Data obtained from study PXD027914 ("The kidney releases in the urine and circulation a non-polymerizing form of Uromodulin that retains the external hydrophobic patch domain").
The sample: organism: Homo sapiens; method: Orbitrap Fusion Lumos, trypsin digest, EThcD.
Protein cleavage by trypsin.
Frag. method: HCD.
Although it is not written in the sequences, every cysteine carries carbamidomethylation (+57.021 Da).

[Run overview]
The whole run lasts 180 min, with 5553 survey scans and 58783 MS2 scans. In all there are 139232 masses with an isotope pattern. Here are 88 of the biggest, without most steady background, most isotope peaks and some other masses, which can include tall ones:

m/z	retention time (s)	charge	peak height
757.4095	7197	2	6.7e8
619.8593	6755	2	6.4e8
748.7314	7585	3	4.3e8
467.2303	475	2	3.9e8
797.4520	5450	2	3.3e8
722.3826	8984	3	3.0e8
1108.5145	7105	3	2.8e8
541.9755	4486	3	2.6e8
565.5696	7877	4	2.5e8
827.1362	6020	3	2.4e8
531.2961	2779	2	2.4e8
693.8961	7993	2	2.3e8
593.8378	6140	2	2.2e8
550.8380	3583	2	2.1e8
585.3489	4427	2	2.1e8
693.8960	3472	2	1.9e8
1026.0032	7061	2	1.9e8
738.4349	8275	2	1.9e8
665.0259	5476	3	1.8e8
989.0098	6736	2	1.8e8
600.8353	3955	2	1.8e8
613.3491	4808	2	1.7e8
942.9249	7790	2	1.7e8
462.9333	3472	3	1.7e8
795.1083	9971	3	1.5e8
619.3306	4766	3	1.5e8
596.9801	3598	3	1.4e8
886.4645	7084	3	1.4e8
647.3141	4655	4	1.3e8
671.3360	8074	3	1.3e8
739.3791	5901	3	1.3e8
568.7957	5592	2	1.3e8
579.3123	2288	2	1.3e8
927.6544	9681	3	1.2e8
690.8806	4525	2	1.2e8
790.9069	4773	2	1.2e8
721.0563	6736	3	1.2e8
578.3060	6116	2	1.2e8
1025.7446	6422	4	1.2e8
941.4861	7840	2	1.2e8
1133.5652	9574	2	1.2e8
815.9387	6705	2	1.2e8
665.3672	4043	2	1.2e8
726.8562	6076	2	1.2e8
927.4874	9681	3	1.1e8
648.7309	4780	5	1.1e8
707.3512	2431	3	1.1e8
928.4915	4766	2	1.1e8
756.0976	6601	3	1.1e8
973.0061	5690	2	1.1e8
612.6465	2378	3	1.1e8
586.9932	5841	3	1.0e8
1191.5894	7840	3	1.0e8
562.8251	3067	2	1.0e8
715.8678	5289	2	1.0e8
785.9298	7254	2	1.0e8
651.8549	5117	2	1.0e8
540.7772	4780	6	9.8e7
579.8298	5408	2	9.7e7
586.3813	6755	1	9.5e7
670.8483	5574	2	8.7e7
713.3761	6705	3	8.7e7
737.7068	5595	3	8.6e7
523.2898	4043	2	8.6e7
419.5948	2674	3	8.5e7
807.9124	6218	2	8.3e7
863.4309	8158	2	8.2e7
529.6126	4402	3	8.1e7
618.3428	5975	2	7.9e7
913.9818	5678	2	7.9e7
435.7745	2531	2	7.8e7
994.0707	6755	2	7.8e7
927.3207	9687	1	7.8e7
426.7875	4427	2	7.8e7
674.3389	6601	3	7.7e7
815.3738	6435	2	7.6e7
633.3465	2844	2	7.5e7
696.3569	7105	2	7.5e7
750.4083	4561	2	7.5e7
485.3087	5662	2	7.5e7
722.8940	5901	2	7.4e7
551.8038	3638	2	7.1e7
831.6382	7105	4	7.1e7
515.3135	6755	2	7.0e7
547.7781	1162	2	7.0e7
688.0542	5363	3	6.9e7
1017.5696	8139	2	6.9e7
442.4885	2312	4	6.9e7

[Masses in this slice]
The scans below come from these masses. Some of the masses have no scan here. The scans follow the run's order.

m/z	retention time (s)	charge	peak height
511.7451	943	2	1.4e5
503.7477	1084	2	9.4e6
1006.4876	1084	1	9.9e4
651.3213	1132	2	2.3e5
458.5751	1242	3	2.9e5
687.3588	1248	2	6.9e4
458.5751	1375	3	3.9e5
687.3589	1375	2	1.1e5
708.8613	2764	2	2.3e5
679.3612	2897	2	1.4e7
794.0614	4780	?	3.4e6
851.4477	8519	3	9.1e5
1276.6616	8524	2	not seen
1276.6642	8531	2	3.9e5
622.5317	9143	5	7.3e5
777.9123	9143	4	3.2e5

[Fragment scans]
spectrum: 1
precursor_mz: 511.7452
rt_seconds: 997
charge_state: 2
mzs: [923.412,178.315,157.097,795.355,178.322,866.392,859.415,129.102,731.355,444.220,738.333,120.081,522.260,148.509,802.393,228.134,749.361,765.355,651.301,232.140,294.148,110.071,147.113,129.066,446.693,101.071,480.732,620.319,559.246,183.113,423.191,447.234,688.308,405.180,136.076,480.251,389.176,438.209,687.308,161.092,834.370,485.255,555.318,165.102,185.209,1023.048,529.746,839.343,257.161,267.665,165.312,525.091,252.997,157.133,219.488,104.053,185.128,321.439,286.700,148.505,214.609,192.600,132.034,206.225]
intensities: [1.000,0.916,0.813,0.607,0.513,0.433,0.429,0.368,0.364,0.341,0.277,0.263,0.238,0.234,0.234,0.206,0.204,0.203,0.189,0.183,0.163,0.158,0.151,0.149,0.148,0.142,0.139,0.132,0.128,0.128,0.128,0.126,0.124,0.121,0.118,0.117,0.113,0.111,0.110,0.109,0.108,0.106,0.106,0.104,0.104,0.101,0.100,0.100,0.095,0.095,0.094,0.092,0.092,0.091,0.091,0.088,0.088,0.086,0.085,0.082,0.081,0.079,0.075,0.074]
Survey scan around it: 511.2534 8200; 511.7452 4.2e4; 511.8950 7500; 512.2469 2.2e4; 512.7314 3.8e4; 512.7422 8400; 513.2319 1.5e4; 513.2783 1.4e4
Peak assignments:
923.412: y9+
157.097: b2+
795.355: y7+
866.392: y8+
859.415: y9-CH4SO+
129.102: a2+
731.355: y7-CH4SO+
738.333: y6+
522.260: y4+
802.393: y8-CH4SO+
228.134: b3+
651.301: y5+
294.148: y2+
147.113: y1+
423.191: y3+
405.180: y3-H2O+
389.176: y7-H2O++
104.053: imm. M
Candidate: VGAGSEVEM[Oxidation]K, 0.99

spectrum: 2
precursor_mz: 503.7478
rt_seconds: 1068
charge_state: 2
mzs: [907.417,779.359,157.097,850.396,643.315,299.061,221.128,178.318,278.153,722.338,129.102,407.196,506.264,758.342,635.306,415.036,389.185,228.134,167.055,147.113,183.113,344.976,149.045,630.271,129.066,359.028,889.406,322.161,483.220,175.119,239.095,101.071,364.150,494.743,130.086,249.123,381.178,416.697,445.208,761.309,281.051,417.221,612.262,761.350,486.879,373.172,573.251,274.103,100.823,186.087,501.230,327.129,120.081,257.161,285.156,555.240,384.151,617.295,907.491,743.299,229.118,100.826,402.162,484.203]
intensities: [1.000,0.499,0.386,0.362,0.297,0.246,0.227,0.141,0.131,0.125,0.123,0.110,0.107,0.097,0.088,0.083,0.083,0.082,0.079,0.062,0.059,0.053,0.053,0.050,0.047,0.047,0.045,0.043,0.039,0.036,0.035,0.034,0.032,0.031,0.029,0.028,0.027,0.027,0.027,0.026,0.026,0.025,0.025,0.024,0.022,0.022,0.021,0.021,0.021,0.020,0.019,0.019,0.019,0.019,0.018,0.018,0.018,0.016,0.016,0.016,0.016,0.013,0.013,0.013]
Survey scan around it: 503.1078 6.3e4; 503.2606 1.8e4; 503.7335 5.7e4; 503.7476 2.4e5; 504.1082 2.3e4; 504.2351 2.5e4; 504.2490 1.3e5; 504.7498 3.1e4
Compared with scan 1, the neutral mass is about 15.99 Da lighter. Recurring here: that scan's b2+, b3+ and y1+. Shifted by that mass: that scan's y2+ to 278.153, y3+ to 407.196, y4+ to 506.264, y5+ to 635.306, y6+ to 722.338.
Peak assignments:
907.417: y9+
779.359: y7+
157.097: b2+
850.396: y8+
278.153: y2+
722.338: y6+
129.102: a2+
407.196: y3+
506.264: y4+
635.306: y5+
389.185: y3-H2O+
228.134: b3+
147.113: y1+
129.066: int(GA)
889.406: y9-H2O+
483.220: b6-H2O+
101.071: int(GA-CO)
494.743: precursor-H2O++
130.086: y1-NH3+
381.178: y7-H2O++
416.697: y8-H2O++
445.208: y9-H2O++
761.350: y7-H2O+
373.172: int(GSEV)
274.103: int(GSE)
186.087: int(GAG)
501.230: b6+
257.161: a4+
285.156: b4+
617.295: y5-H2O+
229.118: int(EV)
Candidate: VGAGSEVEMK, 0.99

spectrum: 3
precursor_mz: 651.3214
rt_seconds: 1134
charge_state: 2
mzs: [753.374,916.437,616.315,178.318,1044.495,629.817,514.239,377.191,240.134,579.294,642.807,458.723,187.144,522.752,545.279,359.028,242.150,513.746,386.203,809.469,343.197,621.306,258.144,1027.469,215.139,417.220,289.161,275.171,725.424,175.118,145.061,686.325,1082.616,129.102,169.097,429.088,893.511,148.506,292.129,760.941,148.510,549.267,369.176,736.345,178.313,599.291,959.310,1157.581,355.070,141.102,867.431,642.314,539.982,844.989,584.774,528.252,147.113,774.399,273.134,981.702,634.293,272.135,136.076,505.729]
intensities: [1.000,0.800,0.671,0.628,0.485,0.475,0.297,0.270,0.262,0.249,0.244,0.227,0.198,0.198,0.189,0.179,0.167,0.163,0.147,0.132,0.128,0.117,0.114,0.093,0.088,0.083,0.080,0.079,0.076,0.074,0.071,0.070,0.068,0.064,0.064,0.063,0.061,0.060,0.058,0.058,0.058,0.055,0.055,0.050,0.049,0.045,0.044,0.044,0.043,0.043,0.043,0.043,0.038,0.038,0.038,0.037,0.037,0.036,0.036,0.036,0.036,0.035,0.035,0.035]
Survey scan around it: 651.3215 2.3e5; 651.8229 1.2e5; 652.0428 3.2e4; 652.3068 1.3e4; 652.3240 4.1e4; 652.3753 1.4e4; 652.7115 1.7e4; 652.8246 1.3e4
Peak assignments:
753.374: y6+
916.437: y7+
616.315: y5+
1044.495: y8+
514.239: y8-NH3++
377.191: y6++
240.134: b2-H2O+
579.294: y9++
642.807: precursor-NH3++
458.723: y7++
522.752: y8++
545.279: y4+
242.150: int(IQ)
386.203: b3+
258.144: b2+
1027.469: y8-NH3+
417.220: y3+
289.161: y2+
175.118: y1+
145.061: b1+
686.325: b5+
292.129: int(QY)
549.267: b4+
369.176: b3-NH3+
736.345: y6-NH3+
599.291: y5-NH3+
1157.581: y9+
642.314: precursor-H2O++
528.252: y4-NH3+
272.135: y2-NH3+
136.076: imm. Y
Candidate: [Carbamyl]-TIQYHAQQNR, 0.90

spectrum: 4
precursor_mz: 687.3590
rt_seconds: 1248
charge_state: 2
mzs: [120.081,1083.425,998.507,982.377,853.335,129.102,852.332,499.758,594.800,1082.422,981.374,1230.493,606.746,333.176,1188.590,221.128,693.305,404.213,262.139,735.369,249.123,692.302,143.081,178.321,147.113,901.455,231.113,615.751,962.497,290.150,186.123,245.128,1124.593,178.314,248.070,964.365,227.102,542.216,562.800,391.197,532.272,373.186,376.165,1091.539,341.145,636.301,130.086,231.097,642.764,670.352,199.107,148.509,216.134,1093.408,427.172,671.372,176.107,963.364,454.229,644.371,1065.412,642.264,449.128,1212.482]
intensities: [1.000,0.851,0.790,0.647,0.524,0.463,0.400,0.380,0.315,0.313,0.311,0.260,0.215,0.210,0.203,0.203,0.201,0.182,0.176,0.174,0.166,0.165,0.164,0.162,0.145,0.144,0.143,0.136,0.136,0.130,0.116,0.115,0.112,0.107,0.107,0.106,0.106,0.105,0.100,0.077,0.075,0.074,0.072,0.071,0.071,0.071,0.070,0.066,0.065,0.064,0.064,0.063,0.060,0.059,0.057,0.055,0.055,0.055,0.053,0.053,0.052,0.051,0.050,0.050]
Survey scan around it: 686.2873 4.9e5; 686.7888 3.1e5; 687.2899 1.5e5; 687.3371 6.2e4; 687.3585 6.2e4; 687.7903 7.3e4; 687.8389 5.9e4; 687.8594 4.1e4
Peak assignments:
129.102: y1-H2O+
594.800: y10++
1188.590: y10+
735.369: y6+
147.113: y1+
962.497: y8+
186.123: b2+
1124.593: y10-CH4SO+
562.800: y10-CH4SO++
1091.539: y9+
636.301: y5+
130.086: y1-NH3+
671.372: y6-CH4SO+
Candidate: GKPENIVENM[Oxidation]VK, 0.90

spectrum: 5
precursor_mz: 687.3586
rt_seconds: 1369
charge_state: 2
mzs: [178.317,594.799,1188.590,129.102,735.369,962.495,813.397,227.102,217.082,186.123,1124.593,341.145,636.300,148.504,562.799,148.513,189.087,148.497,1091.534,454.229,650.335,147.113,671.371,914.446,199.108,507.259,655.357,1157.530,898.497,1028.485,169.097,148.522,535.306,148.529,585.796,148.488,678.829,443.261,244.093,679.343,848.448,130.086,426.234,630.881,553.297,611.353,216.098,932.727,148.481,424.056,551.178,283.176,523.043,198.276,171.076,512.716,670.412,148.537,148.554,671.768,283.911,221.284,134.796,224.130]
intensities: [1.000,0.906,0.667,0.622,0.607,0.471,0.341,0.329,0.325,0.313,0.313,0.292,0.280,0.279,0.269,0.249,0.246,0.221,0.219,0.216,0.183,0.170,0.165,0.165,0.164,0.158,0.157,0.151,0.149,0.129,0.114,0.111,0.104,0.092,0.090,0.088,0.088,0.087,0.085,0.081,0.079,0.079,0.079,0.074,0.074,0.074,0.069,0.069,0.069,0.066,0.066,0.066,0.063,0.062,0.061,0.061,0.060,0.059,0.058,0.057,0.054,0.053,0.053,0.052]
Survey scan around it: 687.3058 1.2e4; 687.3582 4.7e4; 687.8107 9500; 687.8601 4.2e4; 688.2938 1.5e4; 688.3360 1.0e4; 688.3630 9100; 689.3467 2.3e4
Same precursor as scan 4, but 2 min later. Shared peaks include scan 4's b2+, y1+, y5+, y6+, y8+, y9+, y10+ and y10++.
Peak assignments:
594.799: y10++
1188.590: y10+
129.102: y1-H2O+
735.369: y6+
962.495: y8+
186.123: b2+
1124.593: y10-CH4SO+
341.145: int(PEN)
636.300: y5+
562.799: y10-CH4SO++
1091.534: y9+
454.229: int(PENI)
650.335: y11-NH3++
147.113: y1+
671.371: y6-CH4SO+
507.259: y4+
655.357: precursor-CH4SO++
898.497: y8-CH4SO+
169.097: b2-NH3+
585.796: y10-H2O++
443.261: y4-CH4SO+
848.448: y7+
130.086: y1-NH3+
553.297: int(PENIV)
283.176: b3+
Candidate: GKPENIVENM[Oxidation]VK, 0.99
Probably mixed in: SEENTYDSTSIK, charge 2, m/z 687.31; its peaks: b2+ 217.082, y5+ 535.306, y7+ 813.397, y8+ 914.446, y9+ 1028.485, y10+ 1157.530

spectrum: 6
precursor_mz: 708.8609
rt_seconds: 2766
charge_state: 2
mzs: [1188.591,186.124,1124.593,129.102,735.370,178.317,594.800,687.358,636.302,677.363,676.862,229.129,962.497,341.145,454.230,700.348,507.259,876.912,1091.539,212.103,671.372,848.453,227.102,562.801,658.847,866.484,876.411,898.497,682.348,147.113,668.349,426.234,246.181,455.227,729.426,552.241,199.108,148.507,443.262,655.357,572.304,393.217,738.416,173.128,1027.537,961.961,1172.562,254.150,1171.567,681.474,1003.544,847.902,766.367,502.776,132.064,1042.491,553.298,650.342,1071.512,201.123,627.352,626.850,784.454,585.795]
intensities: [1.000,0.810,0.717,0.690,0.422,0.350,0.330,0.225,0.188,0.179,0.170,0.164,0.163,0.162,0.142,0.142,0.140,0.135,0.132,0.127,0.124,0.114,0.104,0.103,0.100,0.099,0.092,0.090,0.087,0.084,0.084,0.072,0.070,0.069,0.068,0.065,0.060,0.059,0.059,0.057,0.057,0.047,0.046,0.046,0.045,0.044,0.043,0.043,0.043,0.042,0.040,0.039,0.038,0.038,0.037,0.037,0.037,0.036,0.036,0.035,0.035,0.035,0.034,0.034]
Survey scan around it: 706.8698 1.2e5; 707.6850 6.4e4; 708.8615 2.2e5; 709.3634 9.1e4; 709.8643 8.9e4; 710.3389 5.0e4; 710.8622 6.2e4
Relative to scan 4, this peptide measures about 43.00 Da heavier. Recurring here: that scan's y1+, y5+, y6+, y8+, y9+, y10+ and y10++. Shifted by that mass: scan 4's b2+ to 229.129.
Peak assignments:
1188.591: y10+
1124.593: y10-CH4SO+
129.102: y1-H2O+
735.370: y6+
594.800: y10++
636.302: y5+
677.363: precursor-CH4SO++ M+1
676.862: precursor-CH4SO++
229.129: b2+
962.497: y8+
341.145: int(PEN)
454.230: int(PENI)
700.348: precursor-NH3++
507.259: y4+
1091.539: y9+
212.103: b2-NH3+
671.372: y6-CH4SO+
848.453: y7+
562.801: y10-CH4SO++
658.847: y11++
898.497: y8-CH4SO+
682.348: b6+
147.113: y1+
246.181: y2+
455.227: b4+
552.241: b5-NH3+
443.262: y4-CH4SO+
572.304: y5-CH4SO+
393.217: y3+
1027.537: y9-CH4SO+
1172.562: y10-NH3+ M+1
1171.567: y10-NH3+
553.298: int(PENIV)
627.352: y11-CH4SO++ M+1
626.850: y11-CH4SO++
784.454: y7-CH4SO+
585.795: y10-H2O++
Candidate: [Carbamyl]-GKPENIVENM[Oxidation]VK, 0.85 / something else, 0.15

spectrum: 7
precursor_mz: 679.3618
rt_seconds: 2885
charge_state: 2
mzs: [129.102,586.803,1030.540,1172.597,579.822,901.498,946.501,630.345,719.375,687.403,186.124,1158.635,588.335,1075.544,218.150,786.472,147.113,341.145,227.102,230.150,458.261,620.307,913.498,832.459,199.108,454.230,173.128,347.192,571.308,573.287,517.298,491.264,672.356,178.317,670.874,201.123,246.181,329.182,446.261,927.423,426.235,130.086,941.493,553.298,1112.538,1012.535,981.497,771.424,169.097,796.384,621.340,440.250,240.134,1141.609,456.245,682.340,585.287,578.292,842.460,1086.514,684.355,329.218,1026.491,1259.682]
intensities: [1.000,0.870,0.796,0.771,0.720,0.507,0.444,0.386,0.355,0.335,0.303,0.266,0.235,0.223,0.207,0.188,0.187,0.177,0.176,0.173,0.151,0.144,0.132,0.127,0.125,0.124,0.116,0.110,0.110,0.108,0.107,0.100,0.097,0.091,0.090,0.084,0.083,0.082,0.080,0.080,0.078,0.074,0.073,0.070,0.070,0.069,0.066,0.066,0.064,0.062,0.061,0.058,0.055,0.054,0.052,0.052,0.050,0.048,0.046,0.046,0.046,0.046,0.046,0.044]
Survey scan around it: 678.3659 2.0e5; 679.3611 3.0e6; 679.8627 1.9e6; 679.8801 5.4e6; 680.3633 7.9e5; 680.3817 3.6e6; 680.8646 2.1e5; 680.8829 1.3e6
Compared with scan 5, the neutral mass is about 15.99 Da lighter. The peaks in common include scan 5's b2+ and y1+. Moved by the same mass: that scan's y4+ to 491.264, y5+ to 620.307, y6+ to 719.375, y7+ to 832.459, y8+ to 946.501.
Peak assignments:
129.102: y1-H2O+
586.803: y10++
1172.597: y10+
946.501: y8+
719.375: y6+
186.124: b2+
1075.544: y9+
147.113: y1+
341.145: int(PEN)
620.307: y5+
832.459: y7+
454.230: int(PENI)
491.264: y4+
246.181: y2+
130.086: y1-NH3+
553.298: int(PENIV)
1112.538: b10+
981.497: b9+
169.097: b2-NH3+
621.340: b6-H2O+
456.245: int(ENIV)
682.340: int(PENIVE)
578.292: y10-NH3++
Candidate: GKPENIVENMVK, 0.99
Probably mixed in: VTKEDVVAAVEAK, charge 2, m/z 679.88; its peaks: b2+ 201.123, y2+ 218.150, b3+ 329.218, y3+ 347.192, y4+ 446.261, b4+ 458.261, y5+ 517.298, b5+ 573.287, y6+ 588.335, b6+ 672.356, y7+ 687.403, b7+ 771.424, y8+ 786.472, b8+ 842.460, y9+ 901.498, b9+ 913.498, y10+ 1030.540, b11+ 1141.609, y11+ 1158.635, y12+ 1259.682

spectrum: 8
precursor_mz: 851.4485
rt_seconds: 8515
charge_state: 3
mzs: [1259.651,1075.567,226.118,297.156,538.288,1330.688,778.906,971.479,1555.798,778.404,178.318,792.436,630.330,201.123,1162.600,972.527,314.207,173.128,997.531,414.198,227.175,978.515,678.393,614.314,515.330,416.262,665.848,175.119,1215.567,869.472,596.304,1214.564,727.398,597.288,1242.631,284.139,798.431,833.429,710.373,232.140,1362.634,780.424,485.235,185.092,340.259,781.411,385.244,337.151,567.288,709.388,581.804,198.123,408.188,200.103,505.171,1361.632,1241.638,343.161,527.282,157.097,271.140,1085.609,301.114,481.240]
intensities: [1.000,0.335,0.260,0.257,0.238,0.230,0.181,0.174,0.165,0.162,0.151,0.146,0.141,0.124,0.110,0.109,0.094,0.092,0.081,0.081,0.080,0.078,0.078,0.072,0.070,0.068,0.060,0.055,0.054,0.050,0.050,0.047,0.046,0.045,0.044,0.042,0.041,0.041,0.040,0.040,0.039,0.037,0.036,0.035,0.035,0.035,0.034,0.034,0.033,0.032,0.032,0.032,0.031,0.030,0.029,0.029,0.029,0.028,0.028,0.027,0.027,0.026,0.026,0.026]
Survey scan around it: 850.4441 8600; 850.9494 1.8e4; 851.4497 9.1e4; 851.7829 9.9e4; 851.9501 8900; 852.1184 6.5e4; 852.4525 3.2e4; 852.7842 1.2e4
Peak assignments:
1259.651: y10+
1075.567: y8+
226.118: int(QP)
297.156: int(AQP)
538.288: y8++
1330.688: y11+
778.906: y13++ M+1
1555.798: y13+
778.404: y13++
792.436: y6+
630.330: y10++
201.123: b2+
1162.600: y9+
314.207: b3+
173.128: a2+
997.531: b10+
414.198: int(LAND)
227.175: int(LL)
978.515: y7+
678.393: y5+
614.314: b6+
515.330: y4+
416.262: y3+
665.848: y11++
175.119: y1+
869.472: b9+
596.304: b6-H2O+
727.398: b7+
597.288: b6-NH3+
1242.631: y10-NH3+
284.139: int(PW)
798.431: b8+
833.429: y14-H2O++
710.373: b7-NH3+
780.424: b8-H2O+
185.092: int(PS)
781.411: b8-NH3+
385.244: b4+
709.388: b7-H2O+
581.804: y9++
198.123: int(QP-CO)
200.103: int(AQ)
1241.638: y10-H2O+
343.161: int(NDL)
157.097: int(PS-CO)
271.140: int(AAQ)
301.114: int(AND)
481.240: int(PQAPS)
Candidate: SLLANDLAAQPQAPSPWNYVQIR, 0.50 / SLLANDIAAQPQAPSPWNYVQIR, 0.50

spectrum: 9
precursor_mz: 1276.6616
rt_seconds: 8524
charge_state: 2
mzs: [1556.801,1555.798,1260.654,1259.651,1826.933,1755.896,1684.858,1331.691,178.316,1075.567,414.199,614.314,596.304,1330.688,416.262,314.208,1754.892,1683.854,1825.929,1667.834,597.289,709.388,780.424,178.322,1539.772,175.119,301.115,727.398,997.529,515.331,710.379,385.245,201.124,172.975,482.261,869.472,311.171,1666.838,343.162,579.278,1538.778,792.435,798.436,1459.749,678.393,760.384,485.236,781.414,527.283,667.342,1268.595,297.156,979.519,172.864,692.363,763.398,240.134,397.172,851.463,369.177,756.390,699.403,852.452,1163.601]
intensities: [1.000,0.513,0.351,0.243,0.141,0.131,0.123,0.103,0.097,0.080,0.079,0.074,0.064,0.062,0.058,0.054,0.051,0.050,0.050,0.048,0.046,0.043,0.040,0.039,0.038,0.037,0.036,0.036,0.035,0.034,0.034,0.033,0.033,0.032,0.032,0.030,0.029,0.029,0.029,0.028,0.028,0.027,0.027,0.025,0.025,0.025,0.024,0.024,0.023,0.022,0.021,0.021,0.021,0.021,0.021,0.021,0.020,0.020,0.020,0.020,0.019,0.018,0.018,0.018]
Peak assignments:
1556.801: b16-H2O+
1555.798: y13+
1260.654: y10+ M+1
1259.651: y10+
1075.567: y8+
414.199: int(LAND)
614.314: b6+
596.304: b6-H2O+
1330.688: y11+
416.262: y3+
314.208: b3+
1754.892: y15+
1683.854: y14+
1825.929: y16+
1667.834: y14-NH3+ M+1
597.289: b6-NH3+
709.388: b7-H2O+
780.424: b8-H2O+
1539.772: y13-NH3+ M+1
175.119: y1+
301.115: int(AND)
727.398: b7+
997.529: b10+
515.331: y4+
385.245: b4+
201.124: b2+
482.261: b5-NH3+
869.472: b9+
1666.838: y14-NH3+
343.162: int(NDL)
1538.778: y13-NH3+
792.435: y6+
798.436: b8+
1459.749: b15-H2O+
678.393: y5+
781.414: b8-NH3+
297.156: int(AQP)
979.519: b10-H2O+
851.463: b9-H2O+
699.403: a7+
852.452: b9-NH3+
Candidate: SLLANDLAAQPQAPSPWNYVQIR, 0.50 / SLLANDIAAQPQAPSPWNYVQIR, 0.50

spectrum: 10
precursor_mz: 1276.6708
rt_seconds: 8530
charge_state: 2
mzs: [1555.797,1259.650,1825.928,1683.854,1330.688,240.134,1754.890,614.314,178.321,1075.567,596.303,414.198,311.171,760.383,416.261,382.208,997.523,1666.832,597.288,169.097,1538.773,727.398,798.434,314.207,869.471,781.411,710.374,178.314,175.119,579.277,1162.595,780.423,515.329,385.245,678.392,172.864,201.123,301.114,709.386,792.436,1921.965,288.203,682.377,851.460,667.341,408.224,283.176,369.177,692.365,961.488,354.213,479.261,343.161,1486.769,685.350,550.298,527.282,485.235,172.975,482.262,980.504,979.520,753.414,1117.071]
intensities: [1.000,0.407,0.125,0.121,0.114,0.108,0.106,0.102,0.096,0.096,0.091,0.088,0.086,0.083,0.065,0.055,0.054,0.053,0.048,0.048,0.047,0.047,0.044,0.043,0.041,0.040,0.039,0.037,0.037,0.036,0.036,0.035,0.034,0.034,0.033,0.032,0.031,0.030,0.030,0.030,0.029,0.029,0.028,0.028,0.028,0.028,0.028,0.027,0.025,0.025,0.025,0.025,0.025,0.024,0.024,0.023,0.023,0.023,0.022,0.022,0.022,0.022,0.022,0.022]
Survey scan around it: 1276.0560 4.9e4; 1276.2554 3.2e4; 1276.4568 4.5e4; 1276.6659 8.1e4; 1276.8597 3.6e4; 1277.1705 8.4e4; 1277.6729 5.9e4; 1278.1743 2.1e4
Peak assignments:
1555.797: y13+
1259.650: y10+
1825.928: y16+
1683.854: y14+
1330.688: y11+
1754.890: y15+
614.314: b6+
1075.567: y8+
596.303: b6-H2O+
414.198: int(LAND)
416.261: y3+
997.523: b10+
1666.832: y14-NH3+
597.288: b6-NH3+
169.097: int(AP)
1538.773: y13-NH3+
727.398: b7+
798.434: b8+
314.207: b3+
869.471: b9+
781.411: b8-NH3+
710.374: b7-NH3+
175.119: y1+
1162.595: y9+
780.423: b8-H2O+
515.329: y4+
385.245: b4+
678.392: y5+
201.123: b2+
301.114: int(AND)
709.386: b7-H2O+
792.436: y6+
288.203: y2+
851.460: b9-H2O+
961.488: y7-NH3+
343.161: int(NDL)
482.262: b5-NH3+
980.504: b10-NH3+
979.520: b10-H2O+
Candidate: SLLANDLAAQPQAPSPWNYVQIR, 0.50 / SLLANDIAAQPQAPSPWNYVQIR, 0.50

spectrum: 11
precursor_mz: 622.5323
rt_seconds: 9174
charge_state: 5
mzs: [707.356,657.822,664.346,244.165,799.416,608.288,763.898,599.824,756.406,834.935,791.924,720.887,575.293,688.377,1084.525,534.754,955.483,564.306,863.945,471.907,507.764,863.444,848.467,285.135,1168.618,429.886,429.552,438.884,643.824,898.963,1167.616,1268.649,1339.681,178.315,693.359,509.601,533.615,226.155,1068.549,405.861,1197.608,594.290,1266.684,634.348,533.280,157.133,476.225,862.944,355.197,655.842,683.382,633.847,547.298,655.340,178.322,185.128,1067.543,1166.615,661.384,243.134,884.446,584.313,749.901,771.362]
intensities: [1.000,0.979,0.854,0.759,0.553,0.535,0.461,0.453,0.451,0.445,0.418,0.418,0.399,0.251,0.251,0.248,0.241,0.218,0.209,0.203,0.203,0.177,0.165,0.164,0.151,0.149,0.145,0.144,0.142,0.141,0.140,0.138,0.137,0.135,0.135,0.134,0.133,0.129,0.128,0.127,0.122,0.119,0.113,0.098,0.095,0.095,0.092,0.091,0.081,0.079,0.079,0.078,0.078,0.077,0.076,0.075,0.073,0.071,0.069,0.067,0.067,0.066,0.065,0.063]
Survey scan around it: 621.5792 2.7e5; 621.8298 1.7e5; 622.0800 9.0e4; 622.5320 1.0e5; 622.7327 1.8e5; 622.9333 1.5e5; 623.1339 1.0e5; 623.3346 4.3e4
Peak assignments:
707.356: b11++
657.822: b10++
664.346: y12++
244.165: y2+
799.416: b13++
608.288: b9++
763.898: b12++
599.824: y11++
756.406: y14++
834.935: b14++
791.924: y15++
720.887: y13++
534.754: b8++
564.306: y10++
471.907: b11+++
507.764: y9++
848.467: y16++
285.135: b2+
438.884: b10+++
509.601: b12+++
533.615: b13+++ M+1
226.155: y2-H2O+
405.861: b9+++
533.280: b13+++
157.133: int(LA-CO)
355.197: y3-H2O+
185.128: int(LA)
243.134: int(LE)
Candidate: HFFEVDRHFVVLAALEALADRGEIEPK, 0.99
Probably mixed in: RDGFVIAGGGGMVVVEELEHALAR, charge 4, m/z 621.33; its peaks: b4+ 476.225, b5+ 575.293, b6+ 688.377, y9+ 1067.543, y10+ 1166.615

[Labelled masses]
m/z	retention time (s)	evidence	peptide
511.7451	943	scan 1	VGAGSEVEM[Oxidation]K
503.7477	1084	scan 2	VGAGSEVEMK
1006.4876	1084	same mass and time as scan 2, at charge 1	VGAGSEVEMK
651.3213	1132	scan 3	[Carbamyl]-TIQYHAQQNR
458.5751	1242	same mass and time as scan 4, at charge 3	GKPENIVENM[Oxidation]VK
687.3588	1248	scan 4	GKPENIVENM[Oxidation]VK
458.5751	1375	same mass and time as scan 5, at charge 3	GKPENIVENM[Oxidation]VK
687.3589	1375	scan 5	GKPENIVENM[Oxidation]VK
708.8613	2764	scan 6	[Carbamyl]-GKPENIVENM[Oxidation]VK
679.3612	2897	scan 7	GKPENIVENMVK
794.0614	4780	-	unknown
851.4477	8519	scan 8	SLLANDLAAQPQAPSPWNYVQIR (I or L uncertain)
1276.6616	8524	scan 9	SLLANDLAAQPQAPSPWNYVQIR (I or L uncertain)
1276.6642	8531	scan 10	SLLANDLAAQPQAPSPWNYVQIR (I or L uncertain)
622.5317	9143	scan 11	HFFEVDRHFVVLAALEALADRGEIEPK
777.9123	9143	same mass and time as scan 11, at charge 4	HFFEVDRHFVVLAALEALADRGEIEPK